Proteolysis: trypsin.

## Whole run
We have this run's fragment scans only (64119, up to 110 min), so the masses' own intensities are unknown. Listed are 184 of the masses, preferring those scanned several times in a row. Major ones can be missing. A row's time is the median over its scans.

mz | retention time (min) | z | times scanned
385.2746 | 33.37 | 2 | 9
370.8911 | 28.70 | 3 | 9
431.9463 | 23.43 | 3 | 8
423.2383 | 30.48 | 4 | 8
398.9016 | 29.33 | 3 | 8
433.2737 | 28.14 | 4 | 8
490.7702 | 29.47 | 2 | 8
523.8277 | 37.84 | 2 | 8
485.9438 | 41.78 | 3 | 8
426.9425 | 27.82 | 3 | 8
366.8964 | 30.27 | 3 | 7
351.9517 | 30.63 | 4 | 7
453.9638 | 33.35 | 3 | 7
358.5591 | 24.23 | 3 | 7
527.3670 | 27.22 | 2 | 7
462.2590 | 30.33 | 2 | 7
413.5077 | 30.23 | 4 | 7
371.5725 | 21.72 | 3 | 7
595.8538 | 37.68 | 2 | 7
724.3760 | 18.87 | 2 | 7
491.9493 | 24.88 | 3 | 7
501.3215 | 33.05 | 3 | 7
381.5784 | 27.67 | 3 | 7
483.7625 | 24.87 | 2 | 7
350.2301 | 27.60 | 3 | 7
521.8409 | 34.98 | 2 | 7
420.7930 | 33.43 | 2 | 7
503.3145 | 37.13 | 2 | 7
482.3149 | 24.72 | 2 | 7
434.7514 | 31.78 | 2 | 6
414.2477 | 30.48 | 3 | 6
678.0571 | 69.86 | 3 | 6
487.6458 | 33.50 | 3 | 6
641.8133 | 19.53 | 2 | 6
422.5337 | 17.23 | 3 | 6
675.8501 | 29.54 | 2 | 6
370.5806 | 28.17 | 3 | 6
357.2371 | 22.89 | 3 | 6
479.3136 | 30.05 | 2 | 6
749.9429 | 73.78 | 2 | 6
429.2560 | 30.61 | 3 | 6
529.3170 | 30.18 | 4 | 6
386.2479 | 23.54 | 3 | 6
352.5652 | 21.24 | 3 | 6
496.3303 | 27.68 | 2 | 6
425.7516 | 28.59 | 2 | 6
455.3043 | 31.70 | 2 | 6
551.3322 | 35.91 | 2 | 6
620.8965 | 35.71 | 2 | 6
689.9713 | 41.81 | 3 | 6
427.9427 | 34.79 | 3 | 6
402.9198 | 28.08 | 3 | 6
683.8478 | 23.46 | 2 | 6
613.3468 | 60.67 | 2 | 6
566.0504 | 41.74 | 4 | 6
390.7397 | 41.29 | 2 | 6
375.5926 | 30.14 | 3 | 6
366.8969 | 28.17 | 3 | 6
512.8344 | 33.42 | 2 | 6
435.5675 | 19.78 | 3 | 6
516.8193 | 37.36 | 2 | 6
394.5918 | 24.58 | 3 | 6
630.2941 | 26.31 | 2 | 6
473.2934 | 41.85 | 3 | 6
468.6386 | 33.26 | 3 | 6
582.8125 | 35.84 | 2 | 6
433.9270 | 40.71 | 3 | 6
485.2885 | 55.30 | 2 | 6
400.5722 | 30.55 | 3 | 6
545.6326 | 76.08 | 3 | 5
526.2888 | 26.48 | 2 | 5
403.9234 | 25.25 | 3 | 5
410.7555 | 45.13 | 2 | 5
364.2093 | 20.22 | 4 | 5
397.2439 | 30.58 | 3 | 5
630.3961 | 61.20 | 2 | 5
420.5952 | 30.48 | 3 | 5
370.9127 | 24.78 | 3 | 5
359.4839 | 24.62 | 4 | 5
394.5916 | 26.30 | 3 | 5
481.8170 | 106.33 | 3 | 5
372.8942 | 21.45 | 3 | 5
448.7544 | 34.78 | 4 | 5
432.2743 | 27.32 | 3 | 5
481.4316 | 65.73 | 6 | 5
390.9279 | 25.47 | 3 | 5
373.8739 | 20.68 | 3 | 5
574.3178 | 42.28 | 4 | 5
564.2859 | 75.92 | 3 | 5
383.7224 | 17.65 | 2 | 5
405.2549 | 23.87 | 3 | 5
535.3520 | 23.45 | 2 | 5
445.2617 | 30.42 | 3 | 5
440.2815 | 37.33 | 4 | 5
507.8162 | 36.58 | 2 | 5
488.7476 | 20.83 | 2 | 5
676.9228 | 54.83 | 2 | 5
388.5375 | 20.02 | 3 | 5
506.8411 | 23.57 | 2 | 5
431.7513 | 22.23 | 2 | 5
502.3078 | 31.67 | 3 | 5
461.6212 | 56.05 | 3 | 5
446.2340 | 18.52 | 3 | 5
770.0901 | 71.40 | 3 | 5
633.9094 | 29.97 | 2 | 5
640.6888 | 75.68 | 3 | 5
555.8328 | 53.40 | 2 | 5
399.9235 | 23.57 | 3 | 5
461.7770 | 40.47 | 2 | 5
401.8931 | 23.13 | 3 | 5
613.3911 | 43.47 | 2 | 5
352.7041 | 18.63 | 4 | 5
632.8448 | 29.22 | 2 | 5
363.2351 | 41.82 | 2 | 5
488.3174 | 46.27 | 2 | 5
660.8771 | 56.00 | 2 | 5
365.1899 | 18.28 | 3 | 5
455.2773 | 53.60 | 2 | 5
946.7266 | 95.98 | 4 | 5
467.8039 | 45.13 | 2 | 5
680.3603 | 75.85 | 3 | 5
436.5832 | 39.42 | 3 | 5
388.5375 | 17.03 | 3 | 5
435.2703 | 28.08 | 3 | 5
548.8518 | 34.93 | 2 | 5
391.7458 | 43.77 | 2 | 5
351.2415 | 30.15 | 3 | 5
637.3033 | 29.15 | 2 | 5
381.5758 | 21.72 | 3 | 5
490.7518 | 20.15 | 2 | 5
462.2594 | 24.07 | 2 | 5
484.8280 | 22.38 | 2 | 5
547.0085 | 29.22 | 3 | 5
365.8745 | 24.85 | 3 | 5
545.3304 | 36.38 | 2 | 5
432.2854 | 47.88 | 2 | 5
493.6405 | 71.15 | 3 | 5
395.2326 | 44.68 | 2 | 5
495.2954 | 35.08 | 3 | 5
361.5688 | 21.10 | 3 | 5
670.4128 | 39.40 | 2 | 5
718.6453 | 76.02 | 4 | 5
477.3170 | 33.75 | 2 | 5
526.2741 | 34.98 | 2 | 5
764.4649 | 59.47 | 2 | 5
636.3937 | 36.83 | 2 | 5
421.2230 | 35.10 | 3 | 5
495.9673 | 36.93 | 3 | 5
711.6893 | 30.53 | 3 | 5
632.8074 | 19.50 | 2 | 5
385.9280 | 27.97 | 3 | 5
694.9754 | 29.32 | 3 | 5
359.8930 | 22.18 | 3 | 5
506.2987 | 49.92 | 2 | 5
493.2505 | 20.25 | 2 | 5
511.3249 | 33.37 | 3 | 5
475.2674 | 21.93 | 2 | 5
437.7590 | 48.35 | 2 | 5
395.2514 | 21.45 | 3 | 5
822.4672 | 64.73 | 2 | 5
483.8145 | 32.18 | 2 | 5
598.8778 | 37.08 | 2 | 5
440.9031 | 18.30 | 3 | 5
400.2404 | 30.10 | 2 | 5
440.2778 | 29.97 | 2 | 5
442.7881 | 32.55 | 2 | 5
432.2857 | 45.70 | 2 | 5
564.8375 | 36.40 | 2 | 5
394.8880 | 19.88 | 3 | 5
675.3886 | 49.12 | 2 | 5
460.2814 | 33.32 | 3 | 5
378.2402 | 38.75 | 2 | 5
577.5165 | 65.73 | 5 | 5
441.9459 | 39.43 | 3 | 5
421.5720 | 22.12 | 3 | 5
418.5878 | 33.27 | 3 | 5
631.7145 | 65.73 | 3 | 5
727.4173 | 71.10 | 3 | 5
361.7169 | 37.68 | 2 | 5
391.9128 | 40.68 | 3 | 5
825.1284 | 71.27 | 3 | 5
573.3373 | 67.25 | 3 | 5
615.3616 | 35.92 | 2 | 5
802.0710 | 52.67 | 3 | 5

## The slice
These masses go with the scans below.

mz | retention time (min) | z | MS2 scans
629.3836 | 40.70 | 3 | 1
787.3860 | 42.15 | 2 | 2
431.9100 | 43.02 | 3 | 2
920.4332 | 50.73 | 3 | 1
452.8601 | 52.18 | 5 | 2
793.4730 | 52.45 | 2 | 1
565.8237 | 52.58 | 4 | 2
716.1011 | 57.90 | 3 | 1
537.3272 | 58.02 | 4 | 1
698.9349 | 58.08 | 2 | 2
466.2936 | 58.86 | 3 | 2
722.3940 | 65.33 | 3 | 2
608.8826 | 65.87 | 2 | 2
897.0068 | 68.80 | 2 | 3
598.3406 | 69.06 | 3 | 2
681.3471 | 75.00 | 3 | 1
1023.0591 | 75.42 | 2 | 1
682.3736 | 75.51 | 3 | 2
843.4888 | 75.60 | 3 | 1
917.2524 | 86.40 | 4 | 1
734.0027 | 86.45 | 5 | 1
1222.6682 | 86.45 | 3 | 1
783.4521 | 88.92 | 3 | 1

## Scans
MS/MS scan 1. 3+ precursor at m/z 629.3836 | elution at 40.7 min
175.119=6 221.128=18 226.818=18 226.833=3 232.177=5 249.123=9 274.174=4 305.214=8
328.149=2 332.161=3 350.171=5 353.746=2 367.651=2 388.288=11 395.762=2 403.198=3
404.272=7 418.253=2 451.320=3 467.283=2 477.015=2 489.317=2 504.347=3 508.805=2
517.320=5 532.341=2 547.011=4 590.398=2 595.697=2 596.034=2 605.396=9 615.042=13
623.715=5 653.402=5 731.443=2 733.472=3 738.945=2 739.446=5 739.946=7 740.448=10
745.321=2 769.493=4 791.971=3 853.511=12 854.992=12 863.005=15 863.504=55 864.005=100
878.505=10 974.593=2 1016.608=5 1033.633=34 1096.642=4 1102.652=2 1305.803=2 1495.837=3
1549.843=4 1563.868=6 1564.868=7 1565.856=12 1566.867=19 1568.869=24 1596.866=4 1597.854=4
Shortlist:
  TFTAK(+304.21)PETVK(+304.21)R, very strong
Peak identities:
ion	m/z
y(1)	175.119
a(2)	221.128
b(2)	249.123
tag ion	305.214
int. PET	328.149
b(3)-H2O	332.161
b(3)	350.171
y(3)^2	353.746
y(4)-NH3^2	395.762
b(4)-H2O	403.198
y(4)^2	404.272
b(5)-H2O^2	418.253
y(6)-NH3^2	508.805
y(6)^2	517.320
y(2)-NH3	590.398
y(10)^3	595.697
y(10)^3 13C	596.034
int. TAK(+304.21)	605.396
y(7)^2	733.472
b(5)	853.511
y(6)-NH3	1016.608
y(6)	1033.633

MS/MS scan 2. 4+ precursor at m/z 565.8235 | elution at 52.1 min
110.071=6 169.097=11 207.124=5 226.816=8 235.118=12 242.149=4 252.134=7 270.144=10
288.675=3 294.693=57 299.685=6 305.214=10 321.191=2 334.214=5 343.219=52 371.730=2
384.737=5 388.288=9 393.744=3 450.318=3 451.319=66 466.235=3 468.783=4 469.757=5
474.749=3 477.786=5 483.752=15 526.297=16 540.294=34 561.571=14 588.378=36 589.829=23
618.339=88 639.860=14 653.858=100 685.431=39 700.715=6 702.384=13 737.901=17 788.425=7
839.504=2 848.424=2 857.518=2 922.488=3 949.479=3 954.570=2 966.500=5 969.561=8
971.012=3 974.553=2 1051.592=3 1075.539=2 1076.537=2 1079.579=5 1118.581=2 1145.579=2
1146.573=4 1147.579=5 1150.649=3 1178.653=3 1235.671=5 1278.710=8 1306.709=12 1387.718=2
Shortlist:
  (+304.21)-RDGTMTLVGAPATPHK(+304.21), very strong
Peak identities:
ion	m/z
Imm-H	110.071
int. AP	169.097
int. PH-CO	207.124
int. PH	235.118
int. PAT-H2O	252.134
int. PAT	270.144
b(2)^2	288.675
y(2)^2	294.693
tag ion	305.214
y(3)^2	343.219
y(4)-H2O^2	384.737
y(4)^2	393.744
y(1)	451.319
y(6)-H2O^2	468.783
b(6)-H2O^2	474.749
y(6)^2	477.786
b(6)^2	483.752
b(7)^2	540.294
prec-NH3^4	561.571
y(2)	588.378
b(8)^2	589.829
b(9)^2	618.339
b(10)^2	653.858
y(3)	685.431
b(11)^2	702.384
b(12)^2	737.901
b(13)^2	788.425
y(5)-H2O	839.504
b(5)-NH3	848.424
y(5)	857.518
b(6)-NH3	949.479
y(6)	954.570
b(6)	966.500
a(7)	1051.592
b(7)	1079.579
a(8)	1150.649
b(8)	1178.653
b(9)	1235.671
a(10)	1278.710
b(10)	1306.709

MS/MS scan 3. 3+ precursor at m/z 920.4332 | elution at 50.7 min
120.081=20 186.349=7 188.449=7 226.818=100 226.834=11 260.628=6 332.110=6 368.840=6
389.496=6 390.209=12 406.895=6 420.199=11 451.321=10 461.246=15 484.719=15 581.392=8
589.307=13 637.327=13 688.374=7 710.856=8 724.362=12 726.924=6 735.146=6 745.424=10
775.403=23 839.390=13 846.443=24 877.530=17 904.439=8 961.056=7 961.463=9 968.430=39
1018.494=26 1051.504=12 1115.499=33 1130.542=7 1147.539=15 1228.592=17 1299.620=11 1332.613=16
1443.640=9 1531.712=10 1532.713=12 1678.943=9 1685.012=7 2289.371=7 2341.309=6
Shortlist:
  (+304.21)-GM(+15.99)GASDEFIAQGQEGDASVQAGGTR, very strong
Peak identities:
ion	m/z
Imm-F	120.081
int. SDE	332.110
y(4)	390.209
y(5)	461.246
y(6)	589.307
b(4)	637.327
y(7)	688.374
b(5)	724.362
y(8)	775.403
b(6)	839.390
y(9)	846.443
b(7)-CH4SO	904.439
y(10)	961.463
b(7)	968.430
y(11)	1018.494
b(8)-CH4SO	1051.504
b(8)	1115.499
y(12)	1147.539
b(9)	1228.592
b(10)	1299.620
y(14)	1332.613
y(15)-NH3	1443.640
y(16)	1531.712
y(16) 13C	1532.713

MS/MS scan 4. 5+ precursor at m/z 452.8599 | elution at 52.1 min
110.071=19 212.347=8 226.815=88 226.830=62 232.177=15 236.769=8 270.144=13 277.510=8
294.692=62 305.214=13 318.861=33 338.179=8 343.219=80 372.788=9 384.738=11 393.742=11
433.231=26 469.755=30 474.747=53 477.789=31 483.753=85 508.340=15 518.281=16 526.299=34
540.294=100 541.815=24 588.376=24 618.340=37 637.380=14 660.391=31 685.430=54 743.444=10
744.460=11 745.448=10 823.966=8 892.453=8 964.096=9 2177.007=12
Same neutral mass as scan 2, at another charge and at about the same time. Recurring here: that scan's b(7)^2, b(9)^2, y(2), y(2)^2, y(3), y(3)^2, y(4)^2 and y(6)^2.
Shortlist:
  (+304.21)-RDGTMTLVGAPATPHK(+304.21), very strong
Peak identities:
ion	m/z
Imm-H	110.071
int. PAT	270.144
y(2)^2	294.692
tag ion	305.214
y(6)^3	318.861
y(3)^2	343.219
y(4)-H2O^2	384.738
y(4)^2	393.742
b(5)^2	433.231
b(6)-H2O^2	474.747
y(6)^2	477.789
b(6)^2	483.753
b(7)^2	540.294
y(8)^2	541.815
y(2)	588.376
b(9)^2	618.340
y(3)	685.430

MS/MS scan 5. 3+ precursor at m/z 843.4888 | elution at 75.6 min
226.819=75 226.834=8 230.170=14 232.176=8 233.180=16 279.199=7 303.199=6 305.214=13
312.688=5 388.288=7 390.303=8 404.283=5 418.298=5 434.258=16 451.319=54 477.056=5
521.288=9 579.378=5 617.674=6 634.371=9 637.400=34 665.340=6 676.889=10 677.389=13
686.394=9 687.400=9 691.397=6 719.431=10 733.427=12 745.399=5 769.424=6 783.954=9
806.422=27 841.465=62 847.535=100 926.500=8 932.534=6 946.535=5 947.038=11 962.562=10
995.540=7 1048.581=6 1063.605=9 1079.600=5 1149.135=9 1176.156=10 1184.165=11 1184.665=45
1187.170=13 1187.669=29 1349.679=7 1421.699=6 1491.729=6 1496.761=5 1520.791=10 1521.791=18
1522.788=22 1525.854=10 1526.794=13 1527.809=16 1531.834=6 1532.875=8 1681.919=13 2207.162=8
Shortlist:
  (+304.21)-ESLGDK(+304.21)NLTDPLWK(+304.21), very strong
Peak identities:
ion	m/z
tag ion	305.214
b(1)	434.258
y(1)	451.319
b(2)	521.288
b(3)	634.371
y(2)	637.400
b(7)^2	676.889
b(7)^2 13C	677.389
b(4)	691.397
b(8)^2	733.427
b(9)^2	783.954
b(5)	806.422
b(10)^2	841.465
y(4)	847.535
b(12)^2	946.535
b(12)^2 13C	947.038
y(5)	962.562
y(6)	1063.605
b(10)	1681.919

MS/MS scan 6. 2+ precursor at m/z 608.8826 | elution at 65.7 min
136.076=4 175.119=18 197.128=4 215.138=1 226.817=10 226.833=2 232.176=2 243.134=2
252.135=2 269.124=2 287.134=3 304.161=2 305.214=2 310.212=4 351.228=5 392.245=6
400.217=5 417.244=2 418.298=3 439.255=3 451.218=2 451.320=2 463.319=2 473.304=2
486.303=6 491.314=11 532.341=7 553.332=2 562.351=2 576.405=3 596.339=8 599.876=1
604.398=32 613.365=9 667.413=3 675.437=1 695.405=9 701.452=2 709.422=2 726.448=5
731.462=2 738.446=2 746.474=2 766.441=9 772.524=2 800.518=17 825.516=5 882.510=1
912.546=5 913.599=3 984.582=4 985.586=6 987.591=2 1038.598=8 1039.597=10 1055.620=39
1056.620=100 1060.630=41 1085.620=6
Shortlist:
  (+304.21)-SVLPVIER, very strong
Peak identities:
ion	m/z
y(1)	175.119
y(2)-NH3	287.134
y(2)	304.161
tag ion	305.214
int. VLP	310.212
b(1)	392.245
y(3)-NH3	400.217
y(3)	417.244
int. PVIE	439.255
a(2)	463.319
b(2)-H2O	473.304
b(2)	491.314
a(3)	576.405
y(5)-NH3	596.339
prec-H2O^2	599.876
b(3)	604.398
y(5)	613.365
b(4)	701.452
y(6)-NH3	709.422
y(6)	726.448
a(5)	772.524
b(5)	800.518
y(7)	825.516
b(6)	913.599

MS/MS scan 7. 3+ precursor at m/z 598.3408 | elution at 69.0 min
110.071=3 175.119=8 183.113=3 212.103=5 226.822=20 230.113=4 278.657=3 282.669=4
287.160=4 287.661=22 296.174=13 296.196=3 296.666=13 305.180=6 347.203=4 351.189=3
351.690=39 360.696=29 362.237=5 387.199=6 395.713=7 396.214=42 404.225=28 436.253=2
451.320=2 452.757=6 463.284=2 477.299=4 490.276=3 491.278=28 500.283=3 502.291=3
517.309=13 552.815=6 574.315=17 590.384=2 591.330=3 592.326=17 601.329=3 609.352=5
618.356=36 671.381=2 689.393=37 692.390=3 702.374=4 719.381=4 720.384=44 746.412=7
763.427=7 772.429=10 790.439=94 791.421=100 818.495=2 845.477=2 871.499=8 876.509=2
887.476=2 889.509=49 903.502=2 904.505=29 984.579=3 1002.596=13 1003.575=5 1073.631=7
Shortlist:
  (+304.21)-GETQALVTATLGTAR, very strong
Peak identities:
ion	m/z
y(1)	175.119
int. TQ-H2O	212.103
int. TQ	230.113
y(3)	347.203
b(1)	362.237
y(4)-NH3	387.199
y(4)	404.225
y(9)-H2O^2	436.253
a(2)	463.284
b(2)	491.278
y(5)-NH3	500.283
y(5)	517.309
b(3)-H2O	574.315
b(3)	592.326
y(6)-NH3	601.329
y(6)	618.356
y(7)-H2O	671.381
y(7)	689.393
a(4)	692.390
b(4)-H2O	702.374
b(4)	720.384
a(5)	763.427
y(8)-H2O	772.429
y(8)	790.439
b(5)	791.421
y(9)-H2O	871.499
a(6)	876.509
b(6)-NH3	887.476
y(9)	889.509
b(6)	904.505
y(10)-H2O	984.579
y(10)	1002.596
b(7)	1003.575
y(11)	1073.631

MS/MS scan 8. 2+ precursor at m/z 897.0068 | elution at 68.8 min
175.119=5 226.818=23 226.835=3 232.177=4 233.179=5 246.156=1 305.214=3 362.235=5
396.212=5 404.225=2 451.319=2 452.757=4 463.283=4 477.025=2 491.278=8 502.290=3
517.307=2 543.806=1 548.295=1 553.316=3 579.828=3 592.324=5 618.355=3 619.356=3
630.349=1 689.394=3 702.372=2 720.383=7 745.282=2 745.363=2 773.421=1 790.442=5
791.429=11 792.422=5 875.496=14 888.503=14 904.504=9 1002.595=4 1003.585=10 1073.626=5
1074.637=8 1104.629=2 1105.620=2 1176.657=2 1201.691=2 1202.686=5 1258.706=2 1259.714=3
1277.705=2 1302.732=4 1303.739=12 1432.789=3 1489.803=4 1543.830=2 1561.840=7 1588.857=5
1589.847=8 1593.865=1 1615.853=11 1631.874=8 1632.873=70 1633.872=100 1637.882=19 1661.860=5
The same neutral mass as scan 7, at another charge and at about the same time. The peaks in common include scan 7's y(1), y(4), y(5), y(6), y(7), y(8), y(10) and y(11).
Shortlist:
  (+304.21)-GETQALVTATLGTAR, very strong
Peak identities:
ion	m/z
y(1)	175.119
y(2)	246.156
tag ion	305.214
b(1)	362.235
y(4)	404.225
a(2)	463.283
b(2)	491.278
y(5)	517.307
b(3)	592.324
y(6)	618.355
y(7)	689.394
b(4)-H2O	702.372
b(4)	720.383
y(8)	790.442
b(5)	791.429
prec-NH3^2	888.503
b(6)	904.504
y(10)	1002.595
y(11)	1073.626
b(8)	1104.629
y(12)	1201.691
b(10)-H2O	1258.706
y(13)	1302.732

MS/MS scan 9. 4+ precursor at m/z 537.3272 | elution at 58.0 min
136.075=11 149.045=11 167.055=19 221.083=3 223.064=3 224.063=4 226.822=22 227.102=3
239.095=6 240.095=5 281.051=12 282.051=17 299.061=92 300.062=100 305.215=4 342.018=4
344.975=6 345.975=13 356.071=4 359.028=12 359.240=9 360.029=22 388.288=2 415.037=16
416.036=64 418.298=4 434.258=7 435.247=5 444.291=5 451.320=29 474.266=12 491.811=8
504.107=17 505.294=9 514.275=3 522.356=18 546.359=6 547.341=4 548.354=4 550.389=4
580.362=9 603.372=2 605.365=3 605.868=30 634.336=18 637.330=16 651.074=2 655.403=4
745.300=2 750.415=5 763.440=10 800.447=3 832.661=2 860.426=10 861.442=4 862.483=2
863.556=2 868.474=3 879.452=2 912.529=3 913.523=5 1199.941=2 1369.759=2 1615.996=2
Shortlist:
  (+304.21)-K(+304.21)TSGIDVTDVAK(+304.21), strong
Peak identities:
ion	m/z
tag ion	305.215
y(1)	451.320
b(4)^2	491.811
y(2)	522.356
b(5)^2	548.354
b(6)^2	605.868
b(7)^2	655.403
b(9)^2	763.440

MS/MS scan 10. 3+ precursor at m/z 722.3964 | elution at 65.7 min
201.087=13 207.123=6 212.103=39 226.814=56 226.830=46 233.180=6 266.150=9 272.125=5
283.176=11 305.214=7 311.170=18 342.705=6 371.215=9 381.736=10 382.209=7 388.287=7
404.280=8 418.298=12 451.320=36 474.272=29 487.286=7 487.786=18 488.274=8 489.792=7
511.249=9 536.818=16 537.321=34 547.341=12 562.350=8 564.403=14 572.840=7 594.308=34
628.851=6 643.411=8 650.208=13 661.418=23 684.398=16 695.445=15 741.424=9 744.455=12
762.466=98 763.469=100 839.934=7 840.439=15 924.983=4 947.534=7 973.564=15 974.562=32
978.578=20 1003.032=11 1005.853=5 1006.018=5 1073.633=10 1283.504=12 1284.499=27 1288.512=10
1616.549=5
Shortlist:
  (+304.21)-LEHGPHPDPWMLK(+304.21), very strong
Peak identities:
ion	m/z
tag ion	305.214
b(3)^2	342.705
b(4)^2	371.215
b(1)	418.298
y(1)	451.320
b(6)^2	488.274
y(5)^2	489.792
b(2)	547.341
y(2)	564.403
b(8)^2	594.308
b(3)	684.398
y(3)	695.445
b(4)	741.424
y(5)	978.578

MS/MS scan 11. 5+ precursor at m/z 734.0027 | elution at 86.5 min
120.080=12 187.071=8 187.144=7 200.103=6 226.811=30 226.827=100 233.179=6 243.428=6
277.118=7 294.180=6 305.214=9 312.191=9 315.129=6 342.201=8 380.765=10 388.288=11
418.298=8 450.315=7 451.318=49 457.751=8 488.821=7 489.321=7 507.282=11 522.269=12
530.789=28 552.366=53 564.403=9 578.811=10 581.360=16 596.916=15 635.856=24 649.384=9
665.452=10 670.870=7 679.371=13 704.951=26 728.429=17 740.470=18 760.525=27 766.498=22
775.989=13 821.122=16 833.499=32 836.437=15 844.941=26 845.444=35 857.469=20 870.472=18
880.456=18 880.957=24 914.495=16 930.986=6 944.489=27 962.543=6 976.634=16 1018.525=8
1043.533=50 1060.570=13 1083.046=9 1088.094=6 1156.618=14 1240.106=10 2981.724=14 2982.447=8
Shortlist:
  (+304.21)-YIEVHNPLSTTEAQFEGQEIVPITLTK(+304.21), strong
Peak identities:
ion	m/z
Imm-F	120.080
int. PIT-H2O	294.180
tag ion	305.214
int. PIT	312.191
int. EGQ	315.129
int. IEV	342.201
y(1)	451.318
y(6)^2	488.821
y(6)^2 13C	489.321
b(6)^2	530.789
y(2)	552.366
b(2)	581.360
b(8)^2	635.856
y(3)	665.452
b(9)^2	679.371
y(4)	766.498
b(12)^2	844.941
b(12)^2 13C	845.444
b(13)^2	880.456
b(13)^2 13C	880.957
b(14)^2	944.489
y(6)	976.634
b(6)	1060.570

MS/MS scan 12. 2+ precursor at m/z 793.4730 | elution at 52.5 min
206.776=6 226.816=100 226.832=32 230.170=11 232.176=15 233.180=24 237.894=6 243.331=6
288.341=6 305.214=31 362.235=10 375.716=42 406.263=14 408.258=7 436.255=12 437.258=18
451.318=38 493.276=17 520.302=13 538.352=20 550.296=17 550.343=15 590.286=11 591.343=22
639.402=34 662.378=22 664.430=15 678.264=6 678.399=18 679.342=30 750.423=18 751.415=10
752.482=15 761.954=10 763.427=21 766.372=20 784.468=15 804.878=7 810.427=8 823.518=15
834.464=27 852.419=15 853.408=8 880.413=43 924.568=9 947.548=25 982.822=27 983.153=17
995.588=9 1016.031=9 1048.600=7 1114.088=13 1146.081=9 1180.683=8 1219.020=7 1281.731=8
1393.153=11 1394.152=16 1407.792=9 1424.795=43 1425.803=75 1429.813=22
Shortlist:
  (+304.21)-TNAATALTSK(+304.21), very strong
Peak identities:
ion	m/z
tag ion	305.214
b(1)	406.263
y(1)	451.318
b(2)	520.302
y(2)	538.352
b(3)	591.343
y(3)	639.402
b(4)	662.378
y(4)	752.482
b(5)	763.427
prec-H2O^2	784.468
y(5)	823.518
b(6)	834.464
y(6)	924.568
b(7)	947.548
b(8)	1048.600
y(9)	1180.683

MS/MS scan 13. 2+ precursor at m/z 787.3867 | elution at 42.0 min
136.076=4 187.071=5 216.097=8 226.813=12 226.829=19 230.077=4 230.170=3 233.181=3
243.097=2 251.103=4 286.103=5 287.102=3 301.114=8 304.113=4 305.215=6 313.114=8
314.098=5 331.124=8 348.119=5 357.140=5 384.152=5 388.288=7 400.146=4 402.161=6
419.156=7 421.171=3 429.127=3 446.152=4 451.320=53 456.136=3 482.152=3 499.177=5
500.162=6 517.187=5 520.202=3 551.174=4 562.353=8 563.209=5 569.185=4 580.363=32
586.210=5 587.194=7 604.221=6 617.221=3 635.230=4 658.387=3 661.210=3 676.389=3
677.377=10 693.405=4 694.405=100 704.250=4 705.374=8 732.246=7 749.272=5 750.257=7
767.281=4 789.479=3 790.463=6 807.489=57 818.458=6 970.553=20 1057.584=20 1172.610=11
Shortlist:
  ADNTDSYINEK(+304.21), very strong
Peak identities:
ion	m/z
Imm-Y	136.076
b(2)	187.071
int. NT	216.097
int. DN	230.077
int. SY	251.103
int. TDS-H2O	286.103
b(3)	301.114
int. TDS	304.113
tag ion	305.215
int. DNT-H2O	313.114
int. DNT	331.124
b(4)-H2O	384.152
b(4)	402.161
int. DNTD	446.152
y(1)	451.320
b(5)-H2O	499.177
b(5)-NH3	500.162
b(5)	517.187
y(2)-H2O	562.353
y(2)	580.363
b(6)-H2O	586.210
b(6)-NH3	587.194
b(6)	604.221
y(3)-H2O	676.389
y(3)-NH3	677.377
y(3)	694.405
b(7)-H2O	749.272
b(7)-NH3	750.257
b(7)	767.281
y(4)-H2O	789.479
y(4)-NH3	790.463
y(4)	807.489
y(5)	970.553
y(6)	1057.584
y(7)	1172.610

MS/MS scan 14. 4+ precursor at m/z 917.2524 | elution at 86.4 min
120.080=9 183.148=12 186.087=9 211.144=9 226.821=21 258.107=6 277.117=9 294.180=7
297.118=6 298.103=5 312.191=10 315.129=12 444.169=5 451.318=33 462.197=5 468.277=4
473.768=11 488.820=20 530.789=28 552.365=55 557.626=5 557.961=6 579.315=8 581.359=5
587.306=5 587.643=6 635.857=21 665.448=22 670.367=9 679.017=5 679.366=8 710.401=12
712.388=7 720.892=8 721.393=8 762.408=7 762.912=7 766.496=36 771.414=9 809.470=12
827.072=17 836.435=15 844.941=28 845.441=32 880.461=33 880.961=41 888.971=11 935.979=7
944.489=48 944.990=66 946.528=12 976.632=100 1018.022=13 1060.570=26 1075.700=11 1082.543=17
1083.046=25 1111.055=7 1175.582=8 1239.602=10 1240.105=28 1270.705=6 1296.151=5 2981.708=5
The same neutral mass as scan 11, in a different charge state and at about the same time. Shared peaks include scan 11's b(13)^2, b(14)^2, y(1), y(2), y(3), y(4), y(6) and y(6)^2.
Shortlist:
  (+304.21)-YIEVHNPLSTTEAQFEGQEIVPITLTK(+304.21), very strong
Peak identities:
ion	m/z
Imm-F	120.080
int. PL-CO	183.148
int. GQ	186.087
int. PL	211.144
int. QE	258.107
int. FE	277.117
int. PIT-H2O	294.180
int. EGQ-H2O	297.118
int. PIT	312.191
int. EGQ	315.129
int. EGQE	444.169
y(1)	451.318
int. QFEG	462.197
b(1)	468.277
b(5)^2	473.768
y(6)^2	488.820
b(6)^2	530.789
y(2)	552.365
b(7)^2	579.315
b(2)	581.359
b(8)^2	635.857
y(3)	665.448
b(9)-H2O^2	670.367
b(3)	710.401
b(10)-H2O^2	720.892
b(10)-H2O^2 13C	721.393
y(4)	766.496
b(11)-H2O^2	771.414
b(4)	809.470
b(12)-NH3^2	836.435
b(12)^2	844.941
b(12)^2 13C	845.441
b(13)^2	880.461
b(13)^2 13C	880.961
b(14)-NH3^2	935.979
b(14)^2	944.489
b(14)^2 13C	944.990
b(5)	946.528
y(6)	976.632
b(15)^2	1018.022
b(6)	1060.570
y(7)	1075.700
b(16)^2	1082.543
b(16)^2 13C	1083.046
b(17)^2	1111.055
b(19)^2	1239.602
b(19)^2 13C	1240.105
b(8)	1270.705
b(20)^2	1296.151

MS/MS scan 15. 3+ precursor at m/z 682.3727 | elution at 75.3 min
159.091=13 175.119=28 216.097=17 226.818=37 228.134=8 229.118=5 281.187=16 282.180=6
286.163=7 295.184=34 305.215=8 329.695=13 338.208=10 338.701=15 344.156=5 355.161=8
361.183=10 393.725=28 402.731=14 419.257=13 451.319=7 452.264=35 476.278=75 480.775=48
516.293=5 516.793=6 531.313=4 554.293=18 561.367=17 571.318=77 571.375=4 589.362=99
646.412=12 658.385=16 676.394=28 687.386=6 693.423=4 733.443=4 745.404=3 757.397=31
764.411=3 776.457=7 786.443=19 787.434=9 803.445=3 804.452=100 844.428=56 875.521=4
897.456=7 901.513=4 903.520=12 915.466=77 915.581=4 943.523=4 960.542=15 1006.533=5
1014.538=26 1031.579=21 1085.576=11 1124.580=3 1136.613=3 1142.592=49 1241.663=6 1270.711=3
Shortlist:
  (+304.21)-NGISQVGAVASWPIADR, very strong
Peak identities:
ion	m/z
Imm-W	159.091
y(1)	175.119
int. SQ	216.097
int. QV	228.134
int. PIA	282.180
y(5)^2	286.163
tag ion	305.215
y(3)-NH3	344.156
y(3)	361.183
b(1)	419.257
b(2)	476.278
y(5)-NH3	554.293
a(3)	561.367
y(5)	571.318
b(3)	589.362
b(4)-H2O	658.385
b(4)	676.394
y(6)	757.397
a(5)	776.457
b(5)-H2O	786.443
b(5)-NH3	787.434
b(5)	804.452
y(7)	844.428
a(6)	875.521
y(8)-H2O	897.456
b(6)	903.520
y(8)	915.466
b(7)-NH3	943.523
b(7)	960.542
y(9)	1014.538
b(8)	1031.579
y(10)	1085.576
y(11)-H2O	1124.580
y(11)	1142.592
y(12)	1241.663
b(11)-H2O	1270.711

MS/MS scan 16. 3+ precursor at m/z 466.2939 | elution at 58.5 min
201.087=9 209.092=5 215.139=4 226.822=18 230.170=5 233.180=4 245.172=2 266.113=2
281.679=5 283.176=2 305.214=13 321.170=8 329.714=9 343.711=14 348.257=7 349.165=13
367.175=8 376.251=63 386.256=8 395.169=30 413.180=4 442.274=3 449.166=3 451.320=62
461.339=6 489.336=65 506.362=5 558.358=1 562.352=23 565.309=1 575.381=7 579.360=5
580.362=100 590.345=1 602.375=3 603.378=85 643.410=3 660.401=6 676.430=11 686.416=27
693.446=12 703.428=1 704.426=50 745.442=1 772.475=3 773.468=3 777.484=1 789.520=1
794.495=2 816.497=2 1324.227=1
Shortlist:
  (+304.21)-ALNTLEK(+304.21), very strong
Peak identities:
ion	m/z
int. TL	215.139
y(2)-H2O^2	281.679
tag ion	305.214
a(1)	348.257
b(1)	376.251
y(1)	451.320
a(2)	461.339
b(2)	489.336
y(2)-H2O	562.352
a(3)	575.381
y(2)	580.362
b(3)	603.378
a(4)	676.430
b(4)-H2O	686.416
y(3)	693.446
b(4)	704.426
y(4)	794.495

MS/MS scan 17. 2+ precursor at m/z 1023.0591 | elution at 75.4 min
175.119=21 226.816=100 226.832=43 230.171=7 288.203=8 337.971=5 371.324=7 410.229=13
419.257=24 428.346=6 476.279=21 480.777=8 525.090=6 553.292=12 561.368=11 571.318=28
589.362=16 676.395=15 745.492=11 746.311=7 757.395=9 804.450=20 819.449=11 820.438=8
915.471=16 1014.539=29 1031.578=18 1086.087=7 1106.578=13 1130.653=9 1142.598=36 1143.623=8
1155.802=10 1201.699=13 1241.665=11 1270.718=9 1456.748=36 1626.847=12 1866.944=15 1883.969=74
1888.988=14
Same neutral mass as scan 15, at another charge and at about the same time. Recurring here: scan 15's b(8), y(1), y(5), y(6), y(8), y(9), y(11) and y(12).
Shortlist:
  (+304.21)-NGISQVGAVASWPIADR, very strong
Peak identities:
ion	m/z
y(1)	175.119
b(1)	419.257
b(2)	476.279
a(3)	561.368
y(5)	571.318
b(3)	589.362
b(4)	676.395
y(6)	757.395
b(5)	804.450
y(8)	915.471
y(9)	1014.539
b(8)	1031.578
b(9)	1130.653
y(11)	1142.598
b(10)	1201.699
y(12)	1241.665
b(11)-H2O	1270.718
y(14)	1456.748
y(16)	1626.847

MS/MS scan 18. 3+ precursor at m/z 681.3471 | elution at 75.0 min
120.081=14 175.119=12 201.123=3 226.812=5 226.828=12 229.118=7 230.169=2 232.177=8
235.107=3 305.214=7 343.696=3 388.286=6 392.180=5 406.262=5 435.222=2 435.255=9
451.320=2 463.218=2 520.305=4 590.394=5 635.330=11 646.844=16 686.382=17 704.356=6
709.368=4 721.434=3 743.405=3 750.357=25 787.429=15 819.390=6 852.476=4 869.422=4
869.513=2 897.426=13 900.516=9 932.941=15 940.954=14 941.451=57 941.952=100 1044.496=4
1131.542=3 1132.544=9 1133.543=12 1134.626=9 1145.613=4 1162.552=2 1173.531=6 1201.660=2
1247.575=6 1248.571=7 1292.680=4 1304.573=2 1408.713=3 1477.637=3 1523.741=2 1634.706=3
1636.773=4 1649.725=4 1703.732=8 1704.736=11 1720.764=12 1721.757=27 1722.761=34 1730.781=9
Shortlist:
  (+304.21)-TNDDFFEMMK(+304.21)R, very strong
Peak identities:
ion	m/z
Imm-F	120.081
y(1)	175.119
tag ion	305.214
b(1)	406.262
y(4)^2	435.255
b(2)	520.305
y(2)-NH3	590.394
b(3)	635.330
y(7)^2	646.844
y(8)^2	704.356
y(3)-NH3	721.434
b(4)	750.357
y(4)-NH3	852.476
b(5)	897.426
b(6)	1044.496
y(6)	1145.613
b(7)	1173.531
y(7)	1292.680
b(8)	1304.573
y(10)	1636.773

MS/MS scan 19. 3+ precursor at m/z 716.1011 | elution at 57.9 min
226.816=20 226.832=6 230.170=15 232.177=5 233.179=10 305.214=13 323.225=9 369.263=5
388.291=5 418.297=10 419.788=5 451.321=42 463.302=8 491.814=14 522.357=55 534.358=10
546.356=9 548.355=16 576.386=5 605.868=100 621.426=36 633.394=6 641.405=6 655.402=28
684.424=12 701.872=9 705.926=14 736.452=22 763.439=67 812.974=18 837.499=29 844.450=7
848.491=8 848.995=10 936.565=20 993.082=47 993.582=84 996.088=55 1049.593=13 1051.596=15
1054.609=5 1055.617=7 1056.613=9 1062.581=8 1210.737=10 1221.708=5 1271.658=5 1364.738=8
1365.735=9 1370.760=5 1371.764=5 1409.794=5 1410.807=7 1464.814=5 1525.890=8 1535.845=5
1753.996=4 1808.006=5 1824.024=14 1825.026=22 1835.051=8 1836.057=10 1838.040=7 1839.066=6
The same neutral mass as scan 9, at another charge and at about the same time. Shared peaks include scan 9's b(4)^2, b(5)^2, b(6)^2, b(7)^2, b(9)^2, y(1) and y(2).
Shortlist:
  (+304.21)-K(+304.21)TSGIDVTDVAK(+304.21), very strong
Peak identities:
ion	m/z
tag ion	305.214
b(1)^2	369.263
b(2)^2	419.788
y(1)	451.321
b(3)^2	463.302
b(4)^2	491.814
y(2)	522.357
b(5)^2	548.355
b(6)^2	605.868
y(3)	621.426
b(7)^2	655.402
b(8)^2	705.926
y(4)	736.452
b(9)^2	763.439
b(10)^2	812.974
y(5)	837.499
b(11)^2	848.491
b(11)^2 13C	848.995
y(6)	936.565
y(7)	1051.596
b(6)	1210.737
y(9)	1221.708

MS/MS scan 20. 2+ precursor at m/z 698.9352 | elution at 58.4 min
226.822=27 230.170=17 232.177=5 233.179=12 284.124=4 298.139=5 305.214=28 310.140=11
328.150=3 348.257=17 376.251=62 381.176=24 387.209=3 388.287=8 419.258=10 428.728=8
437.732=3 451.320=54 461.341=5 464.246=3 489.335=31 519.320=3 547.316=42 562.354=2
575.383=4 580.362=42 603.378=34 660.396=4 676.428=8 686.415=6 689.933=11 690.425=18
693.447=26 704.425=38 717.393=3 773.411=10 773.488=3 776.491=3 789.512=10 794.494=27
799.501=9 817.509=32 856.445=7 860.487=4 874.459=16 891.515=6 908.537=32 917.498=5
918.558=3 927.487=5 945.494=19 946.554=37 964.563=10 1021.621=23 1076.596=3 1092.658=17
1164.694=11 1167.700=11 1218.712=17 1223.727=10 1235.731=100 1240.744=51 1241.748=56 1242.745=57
Same neutral mass as scan 16, in a different charge state and at about the same time. Recurring here: scan 16's b(1), b(2), b(3), b(4), y(1), y(2), y(3) and y(4).
Shortlist:
  (+304.21)-ALNTLEK(+304.21), very strong
Peak identities:
ion	m/z
tag ion	305.214
a(1)	348.257
b(1)	376.251
y(1)	451.320
a(2)	461.341
b(2)	489.335
y(2)-H2O	562.354
a(3)	575.383
y(2)	580.362
b(3)	603.378
a(4)	676.428
b(4)-H2O	686.415
prec-H2O^2	689.933
prec-NH3^2	690.425
y(3)	693.447
b(4)	704.425
y(4)-H2O	776.491
a(5)	789.512
y(4)	794.494
b(5)-H2O	799.501
b(5)	817.509
y(5)-NH3	891.515
y(5)	908.537
a(6)	918.558
b(6)	946.554
y(6)	1021.621

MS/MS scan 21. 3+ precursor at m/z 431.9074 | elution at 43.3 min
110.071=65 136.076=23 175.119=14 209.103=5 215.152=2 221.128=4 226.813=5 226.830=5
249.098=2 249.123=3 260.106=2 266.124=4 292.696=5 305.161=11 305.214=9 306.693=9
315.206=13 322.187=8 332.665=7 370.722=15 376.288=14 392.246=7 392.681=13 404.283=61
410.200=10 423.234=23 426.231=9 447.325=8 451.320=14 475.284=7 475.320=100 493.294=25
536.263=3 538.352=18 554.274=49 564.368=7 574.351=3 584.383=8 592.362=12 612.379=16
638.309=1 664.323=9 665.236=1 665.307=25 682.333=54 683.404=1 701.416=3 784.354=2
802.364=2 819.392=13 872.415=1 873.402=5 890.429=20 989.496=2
Shortlist:
  (+304.21)-VAHQMTFR, very strong
Peak identities:
ion	m/z
Imm-H	110.071
y(1)	175.119
int. AH	209.103
int. TF-CO	221.128
int. TF	249.123
int. QM	260.106
int. HQ	266.124
y(2)-NH3	305.161
tag ion	305.214
b(3)^2	306.693
y(2)	322.187
y(5)-H2O^2	332.665
b(4)^2	370.722
a(1)	376.288
b(1)	404.283
y(6)^2	410.200
y(3)	423.234
prec-NH3^3	426.231
a(2)	447.325
b(2)	475.320
y(4)-H2O	536.263
y(4)	554.274
a(3)	584.383
b(3)	612.379
y(5)-H2O	664.323
y(5)-NH3	665.307
y(5)	682.333
y(6)-NH3	802.364
y(6)	819.392
y(7)-H2O	872.415
y(7)-NH3	873.402
y(7)	890.429

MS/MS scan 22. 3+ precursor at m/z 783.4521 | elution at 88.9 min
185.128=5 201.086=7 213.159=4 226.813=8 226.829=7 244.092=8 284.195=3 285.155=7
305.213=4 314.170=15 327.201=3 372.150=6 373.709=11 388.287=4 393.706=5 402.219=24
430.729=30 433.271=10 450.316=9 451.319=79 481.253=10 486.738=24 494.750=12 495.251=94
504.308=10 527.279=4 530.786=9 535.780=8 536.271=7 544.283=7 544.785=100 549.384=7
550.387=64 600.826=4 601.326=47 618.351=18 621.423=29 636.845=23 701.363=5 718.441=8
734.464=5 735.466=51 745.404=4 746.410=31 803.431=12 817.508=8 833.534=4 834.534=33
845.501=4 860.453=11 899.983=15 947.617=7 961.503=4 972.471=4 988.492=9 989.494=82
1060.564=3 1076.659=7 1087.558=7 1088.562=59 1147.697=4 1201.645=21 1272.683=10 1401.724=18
Shortlist:
  (+304.21)-QANQGGEVLAEIVNAVK(+304.21), very strong
Peak identities:
ion	m/z
int. LA	185.128
int. AE	201.086
int. VL	213.159
int. GGE	244.092
int. VLA	284.195
int. VNA	285.155
tag ion	305.213
int. LAE	314.170
int. IVN	327.201
int. QGGE	372.150
b(1)	433.271
y(1)	451.319
b(2)	504.308
y(2)	550.387
b(3)-NH3	601.326
b(3)	618.351
y(3)	621.423
y(4)-NH3	718.441
y(4)	735.466
b(4)	746.410
b(5)	803.431
y(5)-NH3	817.508
y(5)	834.534
b(6)	860.453
y(6)	947.617
a(7)	961.503
b(7)-NH3	972.471
b(7)	989.494
a(8)	1060.564
y(7)	1076.659
b(8)	1088.562
y(8)	1147.697
b(9)	1201.645
b(10)	1272.683
b(11)	1401.724

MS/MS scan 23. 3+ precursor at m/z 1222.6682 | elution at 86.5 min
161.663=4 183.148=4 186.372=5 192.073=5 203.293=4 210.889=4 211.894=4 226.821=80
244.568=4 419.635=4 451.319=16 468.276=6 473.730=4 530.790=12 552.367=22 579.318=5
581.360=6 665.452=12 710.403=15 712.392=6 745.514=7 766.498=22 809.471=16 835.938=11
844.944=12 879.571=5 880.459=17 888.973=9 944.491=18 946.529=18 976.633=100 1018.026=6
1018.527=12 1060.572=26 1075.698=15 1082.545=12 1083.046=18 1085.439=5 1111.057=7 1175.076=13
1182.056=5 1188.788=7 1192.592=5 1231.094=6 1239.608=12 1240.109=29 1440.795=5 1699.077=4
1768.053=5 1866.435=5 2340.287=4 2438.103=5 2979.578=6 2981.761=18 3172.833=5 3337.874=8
The same neutral mass as scan 14, at another charge and at about the same time. Shared peaks include that scan's b(17)^2, b(19)^2, y(1), y(2), y(3), y(4), y(6) and y(7).
Shortlist:
  (+304.21)-YIEVHNPLSTTEAQFEGQEIVPITLTK(+304.21), very strong
Peak identities:
ion	m/z
y(1)	451.319
b(1)	468.276
b(6)^2	530.790
y(2)	552.367
b(7)^2	579.318
b(2)	581.360
y(3)	665.452
b(3)	710.403
y(4)	766.498
b(4)	809.471
b(12)-H2O^2	835.938
b(12)^2	844.944
b(13)^2	880.459
b(14)^2	944.491
b(5)	946.529
y(6)	976.633
b(15)^2	1018.026
b(15)^2 13C	1018.527
b(6)	1060.572
y(7)	1075.698
b(16)^2	1082.545
b(16)^2 13C	1083.046
b(17)^2	1111.057
b(18)^2	1175.076
y(8)	1188.788
b(19)-NH3^2	1231.094
b(19)^2	1239.608
b(19)^2 13C	1240.109

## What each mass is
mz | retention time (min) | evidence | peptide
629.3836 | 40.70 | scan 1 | TFTAK(+304.21)PETVK(+304.21)R
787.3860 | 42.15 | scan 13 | ADNTDSYINEK(+304.21)
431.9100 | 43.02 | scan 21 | (+304.21)-VAHQMTFR
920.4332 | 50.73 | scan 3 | (+304.21)-GM(+15.99)GASDEFIAQGQEGDASVQAGGTR
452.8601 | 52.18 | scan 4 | (+304.21)-RDGTMTLVGAPATPHK(+304.21)
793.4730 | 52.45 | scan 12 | (+304.21)-TNAATALTSK(+304.21)
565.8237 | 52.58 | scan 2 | (+304.21)-RDGTMTLVGAPATPHK(+304.21)
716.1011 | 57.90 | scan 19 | (+304.21)-K(+304.21)TSGIDVTDVAK(+304.21)
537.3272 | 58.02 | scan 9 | (+304.21)-K(+304.21)TSGIDVTDVAK(+304.21)
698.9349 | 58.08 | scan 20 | (+304.21)-ALNTLEK(+304.21)
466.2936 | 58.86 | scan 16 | (+304.21)-ALNTLEK(+304.21)
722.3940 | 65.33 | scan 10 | (+304.21)-LEHGPHPDPWMLK(+304.21)
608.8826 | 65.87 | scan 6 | (+304.21)-SVLPVIER
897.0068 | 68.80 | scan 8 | (+304.21)-GETQALVTATLGTAR
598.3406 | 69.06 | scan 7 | (+304.21)-GETQALVTATLGTAR
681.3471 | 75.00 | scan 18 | (+304.21)-TNDDFFEMMK(+304.21)R
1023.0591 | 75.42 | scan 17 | (+304.21)-NGISQVGAVASWPIADR
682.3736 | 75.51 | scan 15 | (+304.21)-NGISQVGAVASWPIADR
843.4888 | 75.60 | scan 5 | (+304.21)-ESLGDK(+304.21)NLTDPLWK(+304.21)
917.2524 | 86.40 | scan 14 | (+304.21)-YIEVHNPLSTTEAQFEGQEIVPITLTK(+304.21)
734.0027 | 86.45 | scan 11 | (+304.21)-YIEVHNPLSTTEAQFEGQEIVPITLTK(+304.21)
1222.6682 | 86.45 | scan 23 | (+304.21)-YIEVHNPLSTTEAQFEGQEIVPITLTK(+304.21)
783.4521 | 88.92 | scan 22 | (+304.21)-QANQGGEVLAEIVNAVK(+304.21)